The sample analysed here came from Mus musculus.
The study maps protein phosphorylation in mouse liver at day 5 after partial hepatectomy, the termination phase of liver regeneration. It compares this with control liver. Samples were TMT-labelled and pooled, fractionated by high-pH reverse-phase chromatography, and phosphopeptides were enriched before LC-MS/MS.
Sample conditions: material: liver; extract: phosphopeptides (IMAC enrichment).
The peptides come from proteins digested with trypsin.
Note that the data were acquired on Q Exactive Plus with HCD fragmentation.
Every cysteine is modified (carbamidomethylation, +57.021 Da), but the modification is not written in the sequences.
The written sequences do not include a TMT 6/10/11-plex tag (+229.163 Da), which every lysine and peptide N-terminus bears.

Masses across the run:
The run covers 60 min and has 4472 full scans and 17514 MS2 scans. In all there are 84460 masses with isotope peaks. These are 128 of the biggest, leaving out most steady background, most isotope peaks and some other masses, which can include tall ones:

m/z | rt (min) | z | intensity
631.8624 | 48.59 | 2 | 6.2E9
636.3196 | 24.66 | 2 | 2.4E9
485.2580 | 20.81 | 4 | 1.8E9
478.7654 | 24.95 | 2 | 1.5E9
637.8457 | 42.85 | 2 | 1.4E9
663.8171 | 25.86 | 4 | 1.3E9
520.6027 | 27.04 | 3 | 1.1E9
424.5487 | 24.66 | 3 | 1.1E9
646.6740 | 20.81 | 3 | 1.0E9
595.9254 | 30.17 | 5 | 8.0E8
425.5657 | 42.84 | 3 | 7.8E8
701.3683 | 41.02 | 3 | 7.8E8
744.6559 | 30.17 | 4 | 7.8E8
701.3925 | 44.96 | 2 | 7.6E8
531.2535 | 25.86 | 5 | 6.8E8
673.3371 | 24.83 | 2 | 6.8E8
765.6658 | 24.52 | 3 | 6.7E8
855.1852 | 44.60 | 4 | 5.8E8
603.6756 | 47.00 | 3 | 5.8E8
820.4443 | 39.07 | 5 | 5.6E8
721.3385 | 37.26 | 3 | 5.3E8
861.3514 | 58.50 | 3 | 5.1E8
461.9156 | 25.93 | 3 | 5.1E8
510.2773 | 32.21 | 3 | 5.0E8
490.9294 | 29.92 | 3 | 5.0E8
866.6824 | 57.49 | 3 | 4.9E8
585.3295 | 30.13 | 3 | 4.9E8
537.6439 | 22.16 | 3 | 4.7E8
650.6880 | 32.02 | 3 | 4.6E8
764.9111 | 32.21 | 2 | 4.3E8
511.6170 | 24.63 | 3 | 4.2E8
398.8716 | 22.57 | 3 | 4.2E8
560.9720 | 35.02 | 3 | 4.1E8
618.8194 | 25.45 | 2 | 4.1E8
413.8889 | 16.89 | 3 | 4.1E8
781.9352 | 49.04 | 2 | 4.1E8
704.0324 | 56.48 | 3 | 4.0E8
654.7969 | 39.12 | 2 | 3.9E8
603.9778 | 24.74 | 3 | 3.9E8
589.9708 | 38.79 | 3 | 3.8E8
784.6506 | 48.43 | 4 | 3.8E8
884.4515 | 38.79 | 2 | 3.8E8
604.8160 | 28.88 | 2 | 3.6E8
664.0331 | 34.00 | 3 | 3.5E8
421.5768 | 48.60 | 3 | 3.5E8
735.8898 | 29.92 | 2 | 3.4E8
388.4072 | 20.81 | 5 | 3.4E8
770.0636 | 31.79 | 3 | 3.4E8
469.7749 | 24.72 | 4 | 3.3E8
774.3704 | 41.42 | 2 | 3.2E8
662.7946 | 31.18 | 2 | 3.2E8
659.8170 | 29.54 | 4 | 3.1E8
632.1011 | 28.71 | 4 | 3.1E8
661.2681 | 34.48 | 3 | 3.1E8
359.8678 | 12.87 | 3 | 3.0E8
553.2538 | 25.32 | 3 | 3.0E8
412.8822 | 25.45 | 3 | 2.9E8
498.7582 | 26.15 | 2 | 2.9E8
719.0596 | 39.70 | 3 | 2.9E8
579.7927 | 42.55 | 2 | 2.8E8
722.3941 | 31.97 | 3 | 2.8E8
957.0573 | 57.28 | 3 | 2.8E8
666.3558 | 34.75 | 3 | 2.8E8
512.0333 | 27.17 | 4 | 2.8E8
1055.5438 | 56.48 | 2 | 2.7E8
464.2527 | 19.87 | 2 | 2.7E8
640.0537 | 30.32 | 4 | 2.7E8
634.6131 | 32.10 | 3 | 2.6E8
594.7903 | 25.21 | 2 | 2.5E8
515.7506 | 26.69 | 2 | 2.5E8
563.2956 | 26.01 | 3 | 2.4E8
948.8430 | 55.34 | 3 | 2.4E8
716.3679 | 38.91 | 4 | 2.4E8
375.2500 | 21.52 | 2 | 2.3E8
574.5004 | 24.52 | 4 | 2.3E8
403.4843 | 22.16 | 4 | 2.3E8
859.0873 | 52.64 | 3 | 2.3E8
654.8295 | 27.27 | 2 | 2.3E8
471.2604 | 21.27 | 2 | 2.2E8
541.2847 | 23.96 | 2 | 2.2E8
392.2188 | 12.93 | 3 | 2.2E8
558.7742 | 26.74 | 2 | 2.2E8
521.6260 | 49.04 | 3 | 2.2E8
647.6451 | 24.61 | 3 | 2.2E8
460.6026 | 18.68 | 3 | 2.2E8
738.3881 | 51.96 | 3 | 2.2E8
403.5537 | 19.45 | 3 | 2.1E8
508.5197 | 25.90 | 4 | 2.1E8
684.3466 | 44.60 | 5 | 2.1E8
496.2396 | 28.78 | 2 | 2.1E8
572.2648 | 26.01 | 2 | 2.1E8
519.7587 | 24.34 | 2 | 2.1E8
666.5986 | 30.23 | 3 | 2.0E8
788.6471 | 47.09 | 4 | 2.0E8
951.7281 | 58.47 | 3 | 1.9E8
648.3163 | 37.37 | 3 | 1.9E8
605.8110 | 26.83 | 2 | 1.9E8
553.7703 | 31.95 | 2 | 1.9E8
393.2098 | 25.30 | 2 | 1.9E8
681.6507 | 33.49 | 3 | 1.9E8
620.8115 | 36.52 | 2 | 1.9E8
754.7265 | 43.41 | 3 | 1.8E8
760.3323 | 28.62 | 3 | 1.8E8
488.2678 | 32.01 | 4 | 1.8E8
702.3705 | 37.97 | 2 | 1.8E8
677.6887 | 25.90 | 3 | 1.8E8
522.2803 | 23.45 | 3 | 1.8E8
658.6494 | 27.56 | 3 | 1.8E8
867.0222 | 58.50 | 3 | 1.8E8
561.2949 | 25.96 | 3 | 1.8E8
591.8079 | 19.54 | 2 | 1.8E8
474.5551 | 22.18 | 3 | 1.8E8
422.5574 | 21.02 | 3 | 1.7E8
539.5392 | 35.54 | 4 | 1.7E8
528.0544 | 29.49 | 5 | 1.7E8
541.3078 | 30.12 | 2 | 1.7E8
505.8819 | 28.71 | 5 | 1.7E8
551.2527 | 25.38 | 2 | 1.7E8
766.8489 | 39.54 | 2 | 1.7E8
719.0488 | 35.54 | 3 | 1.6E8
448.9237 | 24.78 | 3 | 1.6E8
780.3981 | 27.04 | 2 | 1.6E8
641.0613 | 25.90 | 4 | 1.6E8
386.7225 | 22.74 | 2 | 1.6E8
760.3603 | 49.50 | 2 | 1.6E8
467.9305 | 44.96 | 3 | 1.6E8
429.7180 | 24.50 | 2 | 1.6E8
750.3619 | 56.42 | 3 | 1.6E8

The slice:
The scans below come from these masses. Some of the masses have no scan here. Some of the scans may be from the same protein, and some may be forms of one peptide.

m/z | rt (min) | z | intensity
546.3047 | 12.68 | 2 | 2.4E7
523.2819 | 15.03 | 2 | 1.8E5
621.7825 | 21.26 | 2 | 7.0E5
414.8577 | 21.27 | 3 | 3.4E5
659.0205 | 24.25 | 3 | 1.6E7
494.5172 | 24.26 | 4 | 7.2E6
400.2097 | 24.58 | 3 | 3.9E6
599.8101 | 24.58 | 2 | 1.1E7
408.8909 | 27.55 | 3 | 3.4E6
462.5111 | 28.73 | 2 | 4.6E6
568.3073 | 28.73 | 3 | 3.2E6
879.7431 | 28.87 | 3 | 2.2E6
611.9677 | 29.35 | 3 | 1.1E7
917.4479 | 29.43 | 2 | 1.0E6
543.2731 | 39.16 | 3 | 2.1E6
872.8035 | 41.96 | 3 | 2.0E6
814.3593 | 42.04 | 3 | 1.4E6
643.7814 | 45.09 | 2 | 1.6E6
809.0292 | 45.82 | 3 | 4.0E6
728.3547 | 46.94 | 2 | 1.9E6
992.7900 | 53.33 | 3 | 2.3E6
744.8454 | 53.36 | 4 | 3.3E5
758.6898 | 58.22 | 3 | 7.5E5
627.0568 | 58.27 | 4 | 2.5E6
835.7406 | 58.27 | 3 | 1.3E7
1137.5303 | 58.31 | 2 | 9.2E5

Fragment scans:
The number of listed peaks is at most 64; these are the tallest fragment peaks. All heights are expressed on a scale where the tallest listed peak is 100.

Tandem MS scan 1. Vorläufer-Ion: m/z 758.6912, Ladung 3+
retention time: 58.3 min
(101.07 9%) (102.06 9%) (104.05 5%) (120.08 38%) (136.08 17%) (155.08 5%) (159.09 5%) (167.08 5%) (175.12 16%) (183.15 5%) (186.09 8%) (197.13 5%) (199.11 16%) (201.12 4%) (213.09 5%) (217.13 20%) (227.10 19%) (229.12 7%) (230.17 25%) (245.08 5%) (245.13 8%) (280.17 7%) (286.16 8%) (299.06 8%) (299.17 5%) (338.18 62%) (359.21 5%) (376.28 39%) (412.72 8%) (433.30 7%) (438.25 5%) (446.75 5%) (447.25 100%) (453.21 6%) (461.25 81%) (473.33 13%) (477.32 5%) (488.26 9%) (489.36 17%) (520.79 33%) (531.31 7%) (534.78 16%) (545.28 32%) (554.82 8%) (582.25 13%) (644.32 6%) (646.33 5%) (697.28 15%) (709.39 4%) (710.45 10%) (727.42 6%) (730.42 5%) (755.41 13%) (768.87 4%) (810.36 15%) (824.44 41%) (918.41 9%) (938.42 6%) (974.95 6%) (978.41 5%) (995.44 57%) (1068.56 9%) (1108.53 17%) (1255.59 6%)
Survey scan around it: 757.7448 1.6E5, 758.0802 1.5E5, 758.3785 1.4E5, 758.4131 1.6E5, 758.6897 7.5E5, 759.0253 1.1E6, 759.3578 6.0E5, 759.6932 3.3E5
Assignment: EEGPLS[Phospho]PFLGQLDEDYR (near certain)
Source protein: Zinc finger protein 318 (Znf318, Q99PP2)
What each peak is: 175.12 y1 +R | 338.18 y2 +Y | 453.21 y3 +D | 582.25 y4 +E | 697.28 y5 +D | 810.36 y6 +L | 938.42 y7 +Q | 995.44 y8 +G | 1108.53 y9 +L | 1255.59 y10 +F | 359.21 b1 +E | 488.26 b2 +E | 545.28 b3 +G | 755.41 b5 +PL | 978.41 y8-NH3 | 824.44 b6-H3PO4 | 1068.56 b8-H3PO4 | 299.17 internal LGQ | 101.07 imm Q | 102.06 imm E | 120.08 imm F | 136.08 imm Y | 230.17 intact tag

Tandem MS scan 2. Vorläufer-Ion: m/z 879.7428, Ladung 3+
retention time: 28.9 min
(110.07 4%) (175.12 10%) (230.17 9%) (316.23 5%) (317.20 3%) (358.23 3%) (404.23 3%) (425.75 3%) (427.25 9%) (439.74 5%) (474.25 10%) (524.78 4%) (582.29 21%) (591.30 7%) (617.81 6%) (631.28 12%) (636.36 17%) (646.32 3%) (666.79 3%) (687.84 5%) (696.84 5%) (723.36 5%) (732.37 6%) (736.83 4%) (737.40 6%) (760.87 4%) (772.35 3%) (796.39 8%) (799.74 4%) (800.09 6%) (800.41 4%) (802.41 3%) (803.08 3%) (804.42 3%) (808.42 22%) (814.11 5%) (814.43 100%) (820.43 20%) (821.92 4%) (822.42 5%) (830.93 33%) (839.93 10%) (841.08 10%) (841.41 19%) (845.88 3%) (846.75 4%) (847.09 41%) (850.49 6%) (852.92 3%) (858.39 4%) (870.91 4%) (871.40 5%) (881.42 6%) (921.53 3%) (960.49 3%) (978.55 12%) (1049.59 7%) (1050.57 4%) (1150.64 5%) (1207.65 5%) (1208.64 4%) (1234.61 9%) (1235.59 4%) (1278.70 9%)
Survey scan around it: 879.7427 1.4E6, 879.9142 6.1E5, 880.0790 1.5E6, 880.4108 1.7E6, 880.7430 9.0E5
Assignment: SHS[Phospho]RQAS[Phospho]TDAGTAGALTPQHVR (toss-up); SHS[Phospho]RQAST[Phospho]DAGTAGALTPQHVR (long shot); S[Phospho]HSRQAS[Phospho]TDAGTAGALTPQHVR (long shot); S[Phospho]HSRQAST[Phospho]DAGTAGALTPQHVR (long shot)
Localization is not certain.
Source protein: Transcriptional coactivator YAP1 (Yap1, P46938)
What each peak is under the best match: 175.12 y1 +R | 636.36 y5 | 737.40 y6 +T | 850.49 y7 +L | 425.75 y7 2+ | 921.53 y8 +A | 978.55 y9 +G | 1049.59 y10 +A | 1150.64 y11 +T | 1207.65 y12 +G | 1278.70 y13 +A | 317.20 b1 +S | 858.39 y17-NH3 2+ | 404.23 b5-H3PO4 2+ | 439.74 b6-H3PO4 2+ | 631.28 b9-H3PO4 2+ | 666.79 b10-H3PO4 2+ | 847.09 prec-H3PO4 3+ | 110.07 imm H | 230.17 intact tag

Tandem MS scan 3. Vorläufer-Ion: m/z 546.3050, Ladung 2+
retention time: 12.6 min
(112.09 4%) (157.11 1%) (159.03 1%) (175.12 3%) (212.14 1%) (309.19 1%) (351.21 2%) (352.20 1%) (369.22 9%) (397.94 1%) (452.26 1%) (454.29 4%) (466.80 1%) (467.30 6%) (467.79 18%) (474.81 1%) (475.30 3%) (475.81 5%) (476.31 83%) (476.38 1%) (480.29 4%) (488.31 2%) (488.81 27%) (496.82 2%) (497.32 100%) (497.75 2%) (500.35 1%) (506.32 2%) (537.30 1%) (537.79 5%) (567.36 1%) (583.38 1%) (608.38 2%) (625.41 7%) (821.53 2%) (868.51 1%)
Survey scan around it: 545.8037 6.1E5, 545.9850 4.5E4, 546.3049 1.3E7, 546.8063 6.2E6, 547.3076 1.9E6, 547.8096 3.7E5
Assignment: unknown

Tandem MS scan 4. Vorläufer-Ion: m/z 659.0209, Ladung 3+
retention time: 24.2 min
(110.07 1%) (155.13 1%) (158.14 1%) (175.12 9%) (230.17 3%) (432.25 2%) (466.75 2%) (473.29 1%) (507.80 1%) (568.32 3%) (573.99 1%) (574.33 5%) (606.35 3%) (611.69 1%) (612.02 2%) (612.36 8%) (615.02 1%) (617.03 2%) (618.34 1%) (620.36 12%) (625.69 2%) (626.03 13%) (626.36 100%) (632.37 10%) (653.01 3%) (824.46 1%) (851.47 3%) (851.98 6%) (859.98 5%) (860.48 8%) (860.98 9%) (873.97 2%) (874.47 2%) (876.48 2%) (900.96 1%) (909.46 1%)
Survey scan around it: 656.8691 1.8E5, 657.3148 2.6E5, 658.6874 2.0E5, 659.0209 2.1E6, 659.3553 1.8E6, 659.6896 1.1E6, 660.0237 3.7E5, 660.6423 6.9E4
Assignment: GATKES[Phospho]SEKDR (very likely)
Source protein: RNA-binding protein with serine-rich domain 1 (Rnps1, Q99M28)
What each peak is: 175.12 y1 +R | 432.25 y5 2+ | 473.29 b5 2+ | 900.96 b10 2+ | 466.75 y6-H3PO4 2+ | 507.80 b6-H3PO4 2+ | 851.98 b10-H3PO4 2+ | 626.36 prec-H3PO4 3+ | 653.01 prec-H2O 3+ | 230.17 intact tag

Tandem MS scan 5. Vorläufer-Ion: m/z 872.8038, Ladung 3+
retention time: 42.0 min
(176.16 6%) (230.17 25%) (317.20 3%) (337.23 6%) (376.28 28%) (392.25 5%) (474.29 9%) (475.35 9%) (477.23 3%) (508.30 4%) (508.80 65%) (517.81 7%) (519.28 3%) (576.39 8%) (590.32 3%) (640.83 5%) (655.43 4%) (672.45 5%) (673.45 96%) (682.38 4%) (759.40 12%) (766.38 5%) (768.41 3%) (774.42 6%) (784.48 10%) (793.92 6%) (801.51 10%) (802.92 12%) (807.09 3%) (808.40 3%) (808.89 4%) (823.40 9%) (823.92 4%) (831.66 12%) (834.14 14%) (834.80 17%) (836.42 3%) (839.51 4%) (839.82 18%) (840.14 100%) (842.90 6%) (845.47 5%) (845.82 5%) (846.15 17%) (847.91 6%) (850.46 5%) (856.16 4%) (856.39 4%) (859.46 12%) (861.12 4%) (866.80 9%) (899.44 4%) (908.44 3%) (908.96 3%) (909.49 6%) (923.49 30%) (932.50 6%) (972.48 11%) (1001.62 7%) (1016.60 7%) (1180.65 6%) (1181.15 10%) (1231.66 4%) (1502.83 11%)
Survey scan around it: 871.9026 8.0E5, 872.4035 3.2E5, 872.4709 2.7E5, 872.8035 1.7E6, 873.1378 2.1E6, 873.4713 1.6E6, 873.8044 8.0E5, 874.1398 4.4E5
Assignment: SCIKS[Phospho]PSSTESLQPTVK (near certain)
Source protein: Zinc finger protein 318 (Znf318, Q99PP2)
What each peak is: 376.28 y1 +K | 475.35 y2 +V | 576.39 y3 +T | 673.45 y4 +P | 337.23 y4 2+ | 1001.62 y7 +SLQ | 1502.83 y12 | 317.20 b1 +S | 477.23 b2 +C | 590.32 b3 +I | 474.29 b4 2+ +K | 808.40 b10 2+ | 908.44 b12 2+ +SL | 972.48 b13 2+ +Q | 655.43 y4-H2O | 784.48 y5-NH3 | 392.25 y5-H2O 2+ | 1016.60 b5-H3PO4 | 508.80 b5-H3PO4 2+ | 640.83 b7-H2O 2+ | 759.40 b10-H3PO4 2+ | 802.92 b11-H3PO4 2+ | 842.90 b11-H2O 2+ | 859.46 b12-H3PO4 2+ | 899.44 b12-H2O 2+ | 923.49 b13-H3PO4 2+ | 840.14 prec-H3PO4 3+ | 866.80 prec-H2O 3+ | 230.17 intact tag | 808.89 b10 2+ M+1

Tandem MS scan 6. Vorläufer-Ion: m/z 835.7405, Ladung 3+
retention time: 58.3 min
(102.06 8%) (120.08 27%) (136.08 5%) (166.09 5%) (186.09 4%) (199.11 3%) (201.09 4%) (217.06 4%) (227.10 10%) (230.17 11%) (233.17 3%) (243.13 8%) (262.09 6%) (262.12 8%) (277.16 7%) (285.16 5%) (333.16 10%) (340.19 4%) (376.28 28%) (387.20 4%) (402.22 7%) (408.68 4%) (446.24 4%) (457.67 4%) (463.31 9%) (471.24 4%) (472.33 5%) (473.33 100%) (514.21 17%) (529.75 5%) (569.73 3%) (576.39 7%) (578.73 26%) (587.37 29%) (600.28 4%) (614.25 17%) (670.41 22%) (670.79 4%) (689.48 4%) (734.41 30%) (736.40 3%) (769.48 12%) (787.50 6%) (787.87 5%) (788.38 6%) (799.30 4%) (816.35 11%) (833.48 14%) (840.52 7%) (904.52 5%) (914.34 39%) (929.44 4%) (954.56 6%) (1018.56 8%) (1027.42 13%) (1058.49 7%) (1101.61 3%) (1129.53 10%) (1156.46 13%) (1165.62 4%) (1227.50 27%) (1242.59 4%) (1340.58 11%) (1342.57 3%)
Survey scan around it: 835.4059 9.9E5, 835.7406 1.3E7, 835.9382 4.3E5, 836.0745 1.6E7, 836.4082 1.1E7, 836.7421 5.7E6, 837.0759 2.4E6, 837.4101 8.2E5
Assignment: GDS[Phospho]ETDLEALFNAVM[Oxidation]NPK (very likely); GDSET[Phospho]DLEALFNAVM[Oxidation]NPK (long shot)
Localization is not certain.
Source protein: Transcriptional coactivator YAP1 (Yap1, P46938)
What each peak is under the best match: 376.28 y1 +K | 473.33 y2 +P | 587.37 y3 +N | 734.41 y4 +M[Oxidation] | 833.48 y5 +V | 904.52 y6 +A | 1018.56 y7 +N | 402.22 b2 +GD | 914.34 b6 | 1027.42 b7 +L | 1156.46 b8 +E | 1227.50 b9 +A | 1340.58 b10 +L | 670.41 y4-CH4SO | 769.48 y5-CH4SO | 840.52 y6-CH4SO | 954.56 y7-CH4SO | 471.24 b3-H3PO4 | 600.28 b4-H3PO4 | 929.44 b7-H3PO4 | 1058.49 b8-H3PO4 | 1129.53 b9-H3PO4 | 186.09 internal NA | 201.09 internal EA | 243.13 internal LE | 262.09 internal M[Oxidation]N | 262.12 internal FN | 285.16 internal NAV | 333.16 internal FNA | 446.24 internal ALFN | 102.06 imm E | 120.08 imm F | 230.17 intact tag

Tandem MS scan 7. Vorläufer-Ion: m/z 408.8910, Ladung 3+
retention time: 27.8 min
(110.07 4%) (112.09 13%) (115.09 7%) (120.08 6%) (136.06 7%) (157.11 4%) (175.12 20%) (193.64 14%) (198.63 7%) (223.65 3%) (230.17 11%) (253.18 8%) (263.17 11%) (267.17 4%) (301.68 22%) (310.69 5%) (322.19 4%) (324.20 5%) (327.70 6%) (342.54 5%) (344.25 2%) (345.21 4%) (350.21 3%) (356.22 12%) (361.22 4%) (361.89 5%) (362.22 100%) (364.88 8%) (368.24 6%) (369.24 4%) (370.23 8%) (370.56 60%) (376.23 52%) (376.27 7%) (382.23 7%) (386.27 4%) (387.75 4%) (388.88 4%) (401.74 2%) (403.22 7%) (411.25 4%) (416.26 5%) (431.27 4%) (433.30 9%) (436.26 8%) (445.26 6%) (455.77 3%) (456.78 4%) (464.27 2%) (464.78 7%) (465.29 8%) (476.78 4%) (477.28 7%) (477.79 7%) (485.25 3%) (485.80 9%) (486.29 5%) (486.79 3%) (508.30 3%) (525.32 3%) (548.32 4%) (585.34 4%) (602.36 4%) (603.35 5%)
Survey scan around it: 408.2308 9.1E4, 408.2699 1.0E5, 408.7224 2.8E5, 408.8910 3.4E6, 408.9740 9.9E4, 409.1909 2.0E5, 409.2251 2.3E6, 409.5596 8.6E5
Assignment: RFS[Phospho]PPRR (near certain)
Source protein: RNA-binding protein with serine-rich domain 1 (Rnps1, Q99M28)
What each peak is: 175.12 y1 +R | 525.32 y4 +PPR | 263.17 y4 2+ | 386.27 b1 +R | 193.64 b1 2+ | 267.17 b2 2+ +F | 157.11 y1-H2O | 411.25 y3-NH3 | 508.30 y4-NH3 | 602.36 b3-H3PO4 | 301.68 b3-H3PO4 2+ | 350.21 b4-H3PO4 2+ | 476.78 b6-H3PO4 2+ | 376.23 prec-H3PO4 3+ | 403.22 prec-NH3 3+ | 112.09 imm R-NH3 | 120.08 imm F | 230.17 intact tag

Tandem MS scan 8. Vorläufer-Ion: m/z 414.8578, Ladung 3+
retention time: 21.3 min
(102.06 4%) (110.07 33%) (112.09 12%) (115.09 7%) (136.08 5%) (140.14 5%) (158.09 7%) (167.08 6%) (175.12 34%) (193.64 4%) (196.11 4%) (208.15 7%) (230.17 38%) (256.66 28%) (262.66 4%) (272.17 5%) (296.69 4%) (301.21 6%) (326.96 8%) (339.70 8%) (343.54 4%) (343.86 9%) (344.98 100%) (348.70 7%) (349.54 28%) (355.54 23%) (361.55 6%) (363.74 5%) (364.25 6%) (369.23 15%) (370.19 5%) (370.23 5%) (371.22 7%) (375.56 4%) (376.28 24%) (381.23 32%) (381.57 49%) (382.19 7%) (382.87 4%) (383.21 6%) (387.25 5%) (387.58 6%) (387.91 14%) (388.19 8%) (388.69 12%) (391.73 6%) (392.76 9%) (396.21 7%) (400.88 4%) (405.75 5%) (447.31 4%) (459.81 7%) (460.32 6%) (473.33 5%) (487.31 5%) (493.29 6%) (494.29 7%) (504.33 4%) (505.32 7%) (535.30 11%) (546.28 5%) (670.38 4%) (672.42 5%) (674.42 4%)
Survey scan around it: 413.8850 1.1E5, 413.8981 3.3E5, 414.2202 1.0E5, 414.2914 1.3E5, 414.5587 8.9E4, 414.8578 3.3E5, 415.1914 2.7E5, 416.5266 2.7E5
Assignment: RGS[Phospho]PS[Phospho]PPR (near certain)
Source protein: Zinc finger protein 318 (Znf318, Q99PP2)
What each peak is: 175.12 y1 +R | 272.17 y2 +P | 369.23 y3 +P | 193.64 b1 2+ +R | 158.09 y1-NH3 | 535.30 y5-H3PO4 | 256.66 b3-H3PO4 2+ | 388.69 b5-H3PO4 2+ | 112.09 imm R-NH3 | 230.17 intact tag

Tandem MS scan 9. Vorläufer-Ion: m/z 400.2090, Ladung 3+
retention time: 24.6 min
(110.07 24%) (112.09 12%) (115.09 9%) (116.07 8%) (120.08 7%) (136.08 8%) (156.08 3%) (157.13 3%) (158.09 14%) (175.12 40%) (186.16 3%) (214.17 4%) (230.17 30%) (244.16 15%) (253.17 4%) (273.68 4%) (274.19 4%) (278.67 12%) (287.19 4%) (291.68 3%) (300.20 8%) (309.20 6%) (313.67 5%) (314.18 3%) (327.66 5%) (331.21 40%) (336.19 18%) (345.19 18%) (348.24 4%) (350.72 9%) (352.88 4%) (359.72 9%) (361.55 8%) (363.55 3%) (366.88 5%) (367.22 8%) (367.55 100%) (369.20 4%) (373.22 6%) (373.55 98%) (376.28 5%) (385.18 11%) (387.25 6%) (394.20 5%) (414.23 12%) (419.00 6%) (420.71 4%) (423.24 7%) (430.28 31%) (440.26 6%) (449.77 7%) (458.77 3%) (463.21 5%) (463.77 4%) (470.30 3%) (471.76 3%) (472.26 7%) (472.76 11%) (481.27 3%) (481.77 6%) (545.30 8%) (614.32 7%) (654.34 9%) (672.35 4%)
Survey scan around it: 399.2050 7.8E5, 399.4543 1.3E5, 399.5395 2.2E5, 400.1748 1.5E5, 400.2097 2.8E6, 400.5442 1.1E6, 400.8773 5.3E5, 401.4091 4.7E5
Assignment: TRS[Phospho]DVGVR (near certain)
Source protein: Ras association domain-containing protein 2 (Rassf2, Q8BMS9)
What each peak is: 175.12 y1 +R | 274.19 y2 +V | 331.21 y3 +G | 430.28 y4 +V | 545.30 y5 +D | 244.16 b2 2+ +TR | 327.66 b3 2+ +S[Phospho] | 385.18 b4 2+ +D | 158.09 y1-NH3 | 314.18 y3-NH3 | 614.32 y6-H3PO4 | 470.30 b2-NH3 | 278.67 b3-H3PO4 2+ | 336.19 b4-H3PO4 2+ | 414.23 b6-H3PO4 2+ | 463.77 b7-H3PO4 2+ | 367.55 prec-H3PO4 3+ | 394.20 prec-H2O 3+ | 112.09 imm R-NH3 | 230.17 intact tag

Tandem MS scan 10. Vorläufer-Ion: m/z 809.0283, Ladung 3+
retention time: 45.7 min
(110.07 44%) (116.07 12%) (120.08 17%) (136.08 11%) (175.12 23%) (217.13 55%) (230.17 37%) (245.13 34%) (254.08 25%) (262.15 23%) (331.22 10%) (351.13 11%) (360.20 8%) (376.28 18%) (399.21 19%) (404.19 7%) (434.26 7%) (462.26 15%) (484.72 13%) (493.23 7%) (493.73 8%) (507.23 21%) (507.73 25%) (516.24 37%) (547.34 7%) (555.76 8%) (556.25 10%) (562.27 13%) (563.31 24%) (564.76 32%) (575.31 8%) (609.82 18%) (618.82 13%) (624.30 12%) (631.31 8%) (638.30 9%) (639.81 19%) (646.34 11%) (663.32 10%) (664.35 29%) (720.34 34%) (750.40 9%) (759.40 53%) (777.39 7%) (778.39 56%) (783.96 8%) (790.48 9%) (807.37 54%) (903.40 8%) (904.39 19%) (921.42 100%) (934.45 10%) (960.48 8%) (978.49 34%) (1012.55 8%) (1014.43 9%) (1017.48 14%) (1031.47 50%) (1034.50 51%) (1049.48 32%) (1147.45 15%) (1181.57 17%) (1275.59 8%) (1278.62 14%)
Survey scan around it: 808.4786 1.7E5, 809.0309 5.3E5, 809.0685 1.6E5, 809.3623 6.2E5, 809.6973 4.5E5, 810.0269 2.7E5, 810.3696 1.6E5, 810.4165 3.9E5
Assignment: TMTTNS[Phospho]SDPFLNSGTYHSR (toss-up); TMTTNSS[Phospho]DPFLNSGTYHSR (toss-up)
Localization is not certain.
Source protein: Transcriptional coactivator YAP1 (Yap1, P46938)
What each peak is under the best match: 175.12 y1 +R | 262.15 y2 +S | 399.21 y3 +H | 562.27 y4 +Y | 663.32 y5 +T | 720.34 y6 +G | 807.37 y7 +S | 404.19 y7 2+ | 921.42 y8 +N | 1034.50 y9 +L | 1181.57 y10 +F | 1278.62 y11 +P | 639.81 y11 2+ | 331.22 b1 +T | 462.26 b2 +M | 563.31 b3 +T | 664.35 b4 +T | 778.39 b5 +N | 1147.45 b8 +S[Phospho]SD | 903.40 y8-H2O | 904.39 y8-NH3 | 1017.48 y9-NH3 | 631.31 y11-NH3 2+ | 646.34 b4-H2O | 934.45 b7-H3PO4 | 1049.48 b8-H3PO4 | 434.26 a2 | 750.40 a5 | 217.13 internal PF-CO | 245.13 internal PF | 110.07 imm H | 120.08 imm F | 136.08 imm Y | 230.17 intact tag

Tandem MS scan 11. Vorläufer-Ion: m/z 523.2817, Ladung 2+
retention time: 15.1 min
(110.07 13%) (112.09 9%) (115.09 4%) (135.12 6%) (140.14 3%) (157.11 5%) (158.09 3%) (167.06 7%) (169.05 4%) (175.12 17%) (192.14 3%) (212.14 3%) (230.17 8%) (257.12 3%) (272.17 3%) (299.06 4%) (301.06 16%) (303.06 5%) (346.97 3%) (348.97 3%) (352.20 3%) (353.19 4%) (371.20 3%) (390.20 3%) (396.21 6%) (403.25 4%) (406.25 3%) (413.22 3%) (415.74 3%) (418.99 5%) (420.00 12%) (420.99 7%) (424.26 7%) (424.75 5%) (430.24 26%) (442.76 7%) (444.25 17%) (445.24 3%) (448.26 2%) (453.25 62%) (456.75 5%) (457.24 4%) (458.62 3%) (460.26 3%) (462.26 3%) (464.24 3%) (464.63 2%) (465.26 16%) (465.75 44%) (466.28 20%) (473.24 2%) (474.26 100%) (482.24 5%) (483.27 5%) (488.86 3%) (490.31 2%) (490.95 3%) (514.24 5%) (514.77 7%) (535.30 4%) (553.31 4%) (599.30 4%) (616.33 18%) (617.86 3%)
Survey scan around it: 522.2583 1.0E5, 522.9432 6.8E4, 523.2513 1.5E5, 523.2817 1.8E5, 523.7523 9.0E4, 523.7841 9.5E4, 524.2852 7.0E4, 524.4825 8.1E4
Assignment: unidentified

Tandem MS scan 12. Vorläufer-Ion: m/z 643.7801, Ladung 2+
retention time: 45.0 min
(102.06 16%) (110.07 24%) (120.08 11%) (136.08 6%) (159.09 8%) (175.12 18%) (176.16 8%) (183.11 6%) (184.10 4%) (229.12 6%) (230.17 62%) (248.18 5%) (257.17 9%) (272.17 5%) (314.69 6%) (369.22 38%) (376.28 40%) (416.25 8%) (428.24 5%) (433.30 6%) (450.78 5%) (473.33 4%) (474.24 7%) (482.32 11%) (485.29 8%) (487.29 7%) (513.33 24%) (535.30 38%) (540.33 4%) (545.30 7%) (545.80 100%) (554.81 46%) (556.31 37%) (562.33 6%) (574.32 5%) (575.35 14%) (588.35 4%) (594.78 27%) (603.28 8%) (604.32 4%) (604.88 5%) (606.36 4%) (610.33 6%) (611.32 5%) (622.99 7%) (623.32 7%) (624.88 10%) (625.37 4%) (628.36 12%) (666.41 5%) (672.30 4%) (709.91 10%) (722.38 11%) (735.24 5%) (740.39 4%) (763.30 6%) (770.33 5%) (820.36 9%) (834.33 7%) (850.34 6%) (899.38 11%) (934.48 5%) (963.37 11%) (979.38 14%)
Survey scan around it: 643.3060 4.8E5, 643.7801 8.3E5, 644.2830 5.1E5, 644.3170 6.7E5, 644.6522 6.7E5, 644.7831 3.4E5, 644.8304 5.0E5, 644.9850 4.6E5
Assignment: WAS[Phospho]PS[Phospho]PPR (near certain)
Source protein: Zinc finger protein 318 (Znf318, Q99PP2)
What each peak is: 175.12 y1 +R | 272.17 y2 +P | 369.22 y3 +P | 416.25 b1 +W | 487.29 b2 +A | 535.30 y5-H3PO4 | 556.31 b3-H3PO4 | 820.36 b5-H3PO4 | 594.78 prec-H3PO4 2+ | 159.09 imm W | 230.17 intact tag

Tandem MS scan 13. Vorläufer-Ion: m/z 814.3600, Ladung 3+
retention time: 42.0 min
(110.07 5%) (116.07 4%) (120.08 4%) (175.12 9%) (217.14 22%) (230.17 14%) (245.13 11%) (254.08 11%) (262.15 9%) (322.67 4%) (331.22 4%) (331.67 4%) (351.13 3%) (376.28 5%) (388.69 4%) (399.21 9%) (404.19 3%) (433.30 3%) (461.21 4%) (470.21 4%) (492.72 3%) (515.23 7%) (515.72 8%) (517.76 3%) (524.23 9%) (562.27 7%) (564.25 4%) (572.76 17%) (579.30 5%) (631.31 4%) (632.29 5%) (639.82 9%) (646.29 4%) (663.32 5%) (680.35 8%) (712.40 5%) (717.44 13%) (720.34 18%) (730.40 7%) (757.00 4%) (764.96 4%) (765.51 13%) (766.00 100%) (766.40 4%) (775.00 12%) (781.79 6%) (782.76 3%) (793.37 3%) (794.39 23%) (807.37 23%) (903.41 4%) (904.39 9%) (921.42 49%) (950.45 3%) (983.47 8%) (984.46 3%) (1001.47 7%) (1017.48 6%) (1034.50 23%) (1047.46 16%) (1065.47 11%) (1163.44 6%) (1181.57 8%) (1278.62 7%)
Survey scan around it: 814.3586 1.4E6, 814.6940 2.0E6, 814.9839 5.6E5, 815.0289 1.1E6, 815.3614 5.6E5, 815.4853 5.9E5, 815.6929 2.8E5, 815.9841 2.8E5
Assignment: TM[Oxidation]TTNSS[Phospho]DPFLNSGTYHSR (toss-up); TM[Oxidation]TTNS[Phospho]SDPFLNSGTYHSR (toss-up)
Localization is not certain.
Source protein: Transcriptional coactivator YAP1 (Yap1, P46938)
What each peak is under the best match: 262.15 y2 +SR | 399.21 y3 +H | 562.27 y4 +Y | 663.32 y5 +T | 720.34 y6 +G | 807.37 y7 +S | 404.19 y7 2+ | 921.42 y8 +N | 461.21 y8 2+ | 1034.50 y9 +L | 517.76 y9 2+ | 1181.57 y10 +F | 1278.62 y11 +P | 639.82 y11 2+ | 331.22 b1 +T | 579.30 b3 +M[Oxidation]T | 680.35 b4 +T | 794.39 b5 +N | 1163.44 b8 +SS[Phospho]D | 646.29 y5-NH3 | 903.41 y8-H2O | 904.39 y8-NH3 | 1017.48 y9-NH3 | 631.31 y11-NH3 2+ | 730.40 b5-CH4SO | 950.45 b7-H3PO4 | 1065.47 b8-H3PO4 | 766.40 a5 | 245.13 internal PF

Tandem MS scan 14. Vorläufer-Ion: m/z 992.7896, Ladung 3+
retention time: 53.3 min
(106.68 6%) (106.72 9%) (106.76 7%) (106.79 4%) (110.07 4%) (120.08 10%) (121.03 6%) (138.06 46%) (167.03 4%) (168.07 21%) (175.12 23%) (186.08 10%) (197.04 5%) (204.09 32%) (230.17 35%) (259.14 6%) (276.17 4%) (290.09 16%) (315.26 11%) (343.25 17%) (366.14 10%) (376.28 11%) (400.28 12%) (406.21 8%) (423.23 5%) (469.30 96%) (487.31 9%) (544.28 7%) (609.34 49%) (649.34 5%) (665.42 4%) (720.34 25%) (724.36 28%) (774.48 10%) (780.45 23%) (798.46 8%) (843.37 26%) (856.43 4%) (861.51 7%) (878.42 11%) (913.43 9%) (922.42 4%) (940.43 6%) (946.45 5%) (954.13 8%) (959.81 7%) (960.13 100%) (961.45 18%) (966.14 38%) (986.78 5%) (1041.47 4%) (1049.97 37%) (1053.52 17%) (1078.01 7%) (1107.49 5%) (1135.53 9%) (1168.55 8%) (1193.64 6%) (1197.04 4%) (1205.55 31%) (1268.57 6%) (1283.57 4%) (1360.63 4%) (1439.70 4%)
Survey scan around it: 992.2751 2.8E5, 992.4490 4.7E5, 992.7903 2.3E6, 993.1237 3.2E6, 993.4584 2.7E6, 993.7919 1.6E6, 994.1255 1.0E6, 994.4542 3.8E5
Assignment: LGS[Phospho]PVDGLQDMDRDDLTDDSVFTR (near certain)
Source protein: Zinc finger protein 318 (Znf318, Q99PP2)
What each peak is: 175.12 y1 +R | 276.17 y2 +T | 423.23 y3 +F | 609.34 y5 +SV | 724.36 y6 +D | 940.43 y8 +TD | 1053.52 y9 +L | 1168.55 y10 +D | 1283.57 y11 +D | 720.34 y12 2+ +R | 843.37 y14 2+ +MD | 1049.97 y18 2+ | 1107.49 y19 2+ +D | 1205.55 y21 2+ +PV | 343.25 b1 +L | 400.28 b2 +G | 878.42 b6 | 259.14 y2-NH3 | 406.21 y3-NH3 | 922.42 y8-H2O | 1197.04 y21-NH3 2+ | 469.30 b3-H3PO4 | 665.42 b5-H3PO4 | 780.45 b6-H3PO4 | 1193.64 b10-H3PO4 | 913.43 b15-H3PO4 2+ | 1078.01 b18-H3PO4 2+ | 1135.53 b19-H3PO4 2+ | 315.26 a1 | 960.13 prec-H3PO4 3+ | 986.78 prec-H2O 3+ | 120.08 imm F | 230.17 intact tag

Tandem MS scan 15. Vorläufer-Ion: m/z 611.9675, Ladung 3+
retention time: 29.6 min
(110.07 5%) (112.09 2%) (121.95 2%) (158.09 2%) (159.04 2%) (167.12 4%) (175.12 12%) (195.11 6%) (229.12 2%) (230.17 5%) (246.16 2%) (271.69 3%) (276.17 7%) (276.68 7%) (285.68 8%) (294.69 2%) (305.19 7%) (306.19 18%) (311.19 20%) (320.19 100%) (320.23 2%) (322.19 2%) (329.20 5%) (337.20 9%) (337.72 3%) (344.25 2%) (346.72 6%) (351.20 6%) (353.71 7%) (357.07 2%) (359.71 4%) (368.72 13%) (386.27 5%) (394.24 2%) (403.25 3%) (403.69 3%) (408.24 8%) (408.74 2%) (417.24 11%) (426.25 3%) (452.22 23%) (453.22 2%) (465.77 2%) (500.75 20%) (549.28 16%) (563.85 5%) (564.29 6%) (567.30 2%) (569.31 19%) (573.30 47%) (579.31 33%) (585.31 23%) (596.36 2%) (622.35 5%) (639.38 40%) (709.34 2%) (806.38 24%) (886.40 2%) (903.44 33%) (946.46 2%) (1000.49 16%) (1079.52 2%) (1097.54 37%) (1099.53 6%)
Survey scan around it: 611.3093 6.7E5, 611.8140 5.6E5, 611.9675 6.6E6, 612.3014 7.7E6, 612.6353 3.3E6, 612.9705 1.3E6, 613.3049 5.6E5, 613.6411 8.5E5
Assignment: RPSS[Phospho]PPPPSCSSLR (very likely); RPS[Phospho]SPPPPSCSSLR (long shot)
Localization is not certain.
Source protein: Zinc finger protein 318 (Znf318, Q99PP2)
What each peak is under the best match: 175.12 y1 +R | 709.34 y6 | 806.38 y7 +P | 403.69 y7 2+ | 903.44 y8 +P | 452.22 y8 2+ | 1000.49 y9 +P | 500.75 y9 2+ | 1097.54 y10 +P | 549.28 y10 2+ | 386.27 b1 +R | 285.68 b3 2+ +PS | 158.09 y1-NH3 | 886.40 y8-NH3 | 276.68 b3-H2O 2+ | 639.38 b4-H3PO4 | 320.19 b4-H3PO4 2+ | 368.72 b5-H3PO4 2+ | 417.24 b6-H3PO4 2+ | 465.77 b7-H3PO4 2+ | 579.31 prec-H3PO4 3+ | 167.12 internal PP-CO | 195.11 internal PP | 112.09 imm R-NH3 | 230.17 intact tag

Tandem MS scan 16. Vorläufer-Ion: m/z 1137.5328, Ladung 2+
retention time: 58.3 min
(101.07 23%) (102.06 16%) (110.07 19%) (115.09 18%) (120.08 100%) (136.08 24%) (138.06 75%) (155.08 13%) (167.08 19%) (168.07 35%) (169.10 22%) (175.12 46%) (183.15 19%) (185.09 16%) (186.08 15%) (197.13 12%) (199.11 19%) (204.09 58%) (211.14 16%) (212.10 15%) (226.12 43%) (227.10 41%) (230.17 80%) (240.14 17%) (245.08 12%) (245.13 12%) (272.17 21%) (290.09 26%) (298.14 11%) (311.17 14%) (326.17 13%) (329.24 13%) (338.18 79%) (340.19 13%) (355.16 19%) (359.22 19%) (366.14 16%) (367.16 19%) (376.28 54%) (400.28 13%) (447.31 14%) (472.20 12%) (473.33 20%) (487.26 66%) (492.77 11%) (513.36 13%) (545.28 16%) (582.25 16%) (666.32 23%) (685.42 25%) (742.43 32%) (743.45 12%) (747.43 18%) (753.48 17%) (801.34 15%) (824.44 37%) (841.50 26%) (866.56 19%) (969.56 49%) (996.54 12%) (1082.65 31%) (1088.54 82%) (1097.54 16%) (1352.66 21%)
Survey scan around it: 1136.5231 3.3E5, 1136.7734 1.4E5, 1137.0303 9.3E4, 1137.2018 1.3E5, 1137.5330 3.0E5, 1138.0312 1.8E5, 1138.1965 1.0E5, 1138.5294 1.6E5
The same neutral mass as scan 1, at another charge and at about the same time. The peaks in common include scan 1's b1, b3, y1, y2 and y4.
Assignment: EEGPLS[Phospho]PFLGQLDEDYR (very likely)
Source protein: Zinc finger protein 318 (Znf318, Q99PP2)
What each peak is: 175.12 y1 +R | 338.18 y2 +Y | 582.25 y4 +ED | 1352.66 y11 | 359.22 b1 +E | 545.28 b3 +EG | 824.44 b6-H3PO4 | 1088.54 prec-H3PO4 2+ | 101.07 imm Q | 102.06 imm E | 120.08 imm F | 136.08 imm Y | 230.17 intact tag

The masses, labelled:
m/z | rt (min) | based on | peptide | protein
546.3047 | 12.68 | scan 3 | no label | -
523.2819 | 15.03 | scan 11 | no label | -
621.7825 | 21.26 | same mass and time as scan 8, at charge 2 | RGS[Phospho]PS[Phospho]PPR | Znf318
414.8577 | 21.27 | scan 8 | RGS[Phospho]PS[Phospho]PPR | Znf318
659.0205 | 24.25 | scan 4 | GATKES[Phospho]SEKDR | Rnps1
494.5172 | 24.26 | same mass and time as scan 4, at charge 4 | GATKES[Phospho]SEKDR | Rnps1
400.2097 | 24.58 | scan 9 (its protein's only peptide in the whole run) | TRS[Phospho]DVGVR | Rassf2 (rests on one peptide)
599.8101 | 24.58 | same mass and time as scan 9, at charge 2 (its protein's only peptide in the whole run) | TRS[Phospho]DVGVR | Rassf2 (rests on one peptide)
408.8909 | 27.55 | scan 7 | RFS[Phospho]PPRR | Rnps1
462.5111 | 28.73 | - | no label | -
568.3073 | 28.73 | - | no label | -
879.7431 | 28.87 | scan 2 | SHS[Phospho]RQAS[Phospho]TDAGTAGALTPQHVR (site uncertain) | Yap1
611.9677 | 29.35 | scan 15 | RPSS[Phospho]PPPPSCSSLR (site uncertain) | Znf318
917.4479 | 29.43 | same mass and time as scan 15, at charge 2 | RPSS[Phospho]PPPPSCSSLR (site uncertain) | Znf318
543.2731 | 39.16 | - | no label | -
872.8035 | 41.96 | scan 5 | SCIKS[Phospho]PSSTESLQPTVK | Znf318
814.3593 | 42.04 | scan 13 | TM[Oxidation]TTNSS[Phospho]DPFLNSGTYHSR (site uncertain) | Yap1
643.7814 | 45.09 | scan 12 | WAS[Phospho]PS[Phospho]PPR | Znf318
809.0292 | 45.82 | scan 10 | TMTTNS[Phospho]SDPFLNSGTYHSR (site uncertain) | Yap1
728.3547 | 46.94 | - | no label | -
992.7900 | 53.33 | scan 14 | LGS[Phospho]PVDGLQDMDRDDLTDDSVFTR | Znf318
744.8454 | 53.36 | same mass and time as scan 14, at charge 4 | LGS[Phospho]PVDGLQDMDRDDLTDDSVFTR | Znf318
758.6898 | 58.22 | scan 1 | EEGPLS[Phospho]PFLGQLDEDYR | Znf318
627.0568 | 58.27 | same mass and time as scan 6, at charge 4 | GDS[Phospho]ETDLEALFNAVM[Oxidation]NPK (site uncertain) | Yap1
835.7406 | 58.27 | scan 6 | GDS[Phospho]ETDLEALFNAVM[Oxidation]NPK (site uncertain) | Yap1
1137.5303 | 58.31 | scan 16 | EEGPLS[Phospho]PFLGQLDEDYR | Znf318

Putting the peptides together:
- Scans 1, 5, 8, 12, 14, 15 and 16: 6 peptides of Zinc finger protein 318 (Znf318, Q99PP2). These scans cover residues 38-51, 67-74, 77-84, 203-226, 241-257 and 1055-1071 of its 2237 residues.
- Scans 2, 6, 10 and 13: 3 peptides of Transcriptional coactivator YAP1 (Yap1, P46938). These scans cover residues 44-61, 88-109 and 361-379 of its 488 residues.
- Scans 4 and 7: 2 peptides of RNA-binding protein with serine-rich domain 1 (Rnps1, Q99M28). These scans cover residues 47-57 and 249-255 of its 305 residues.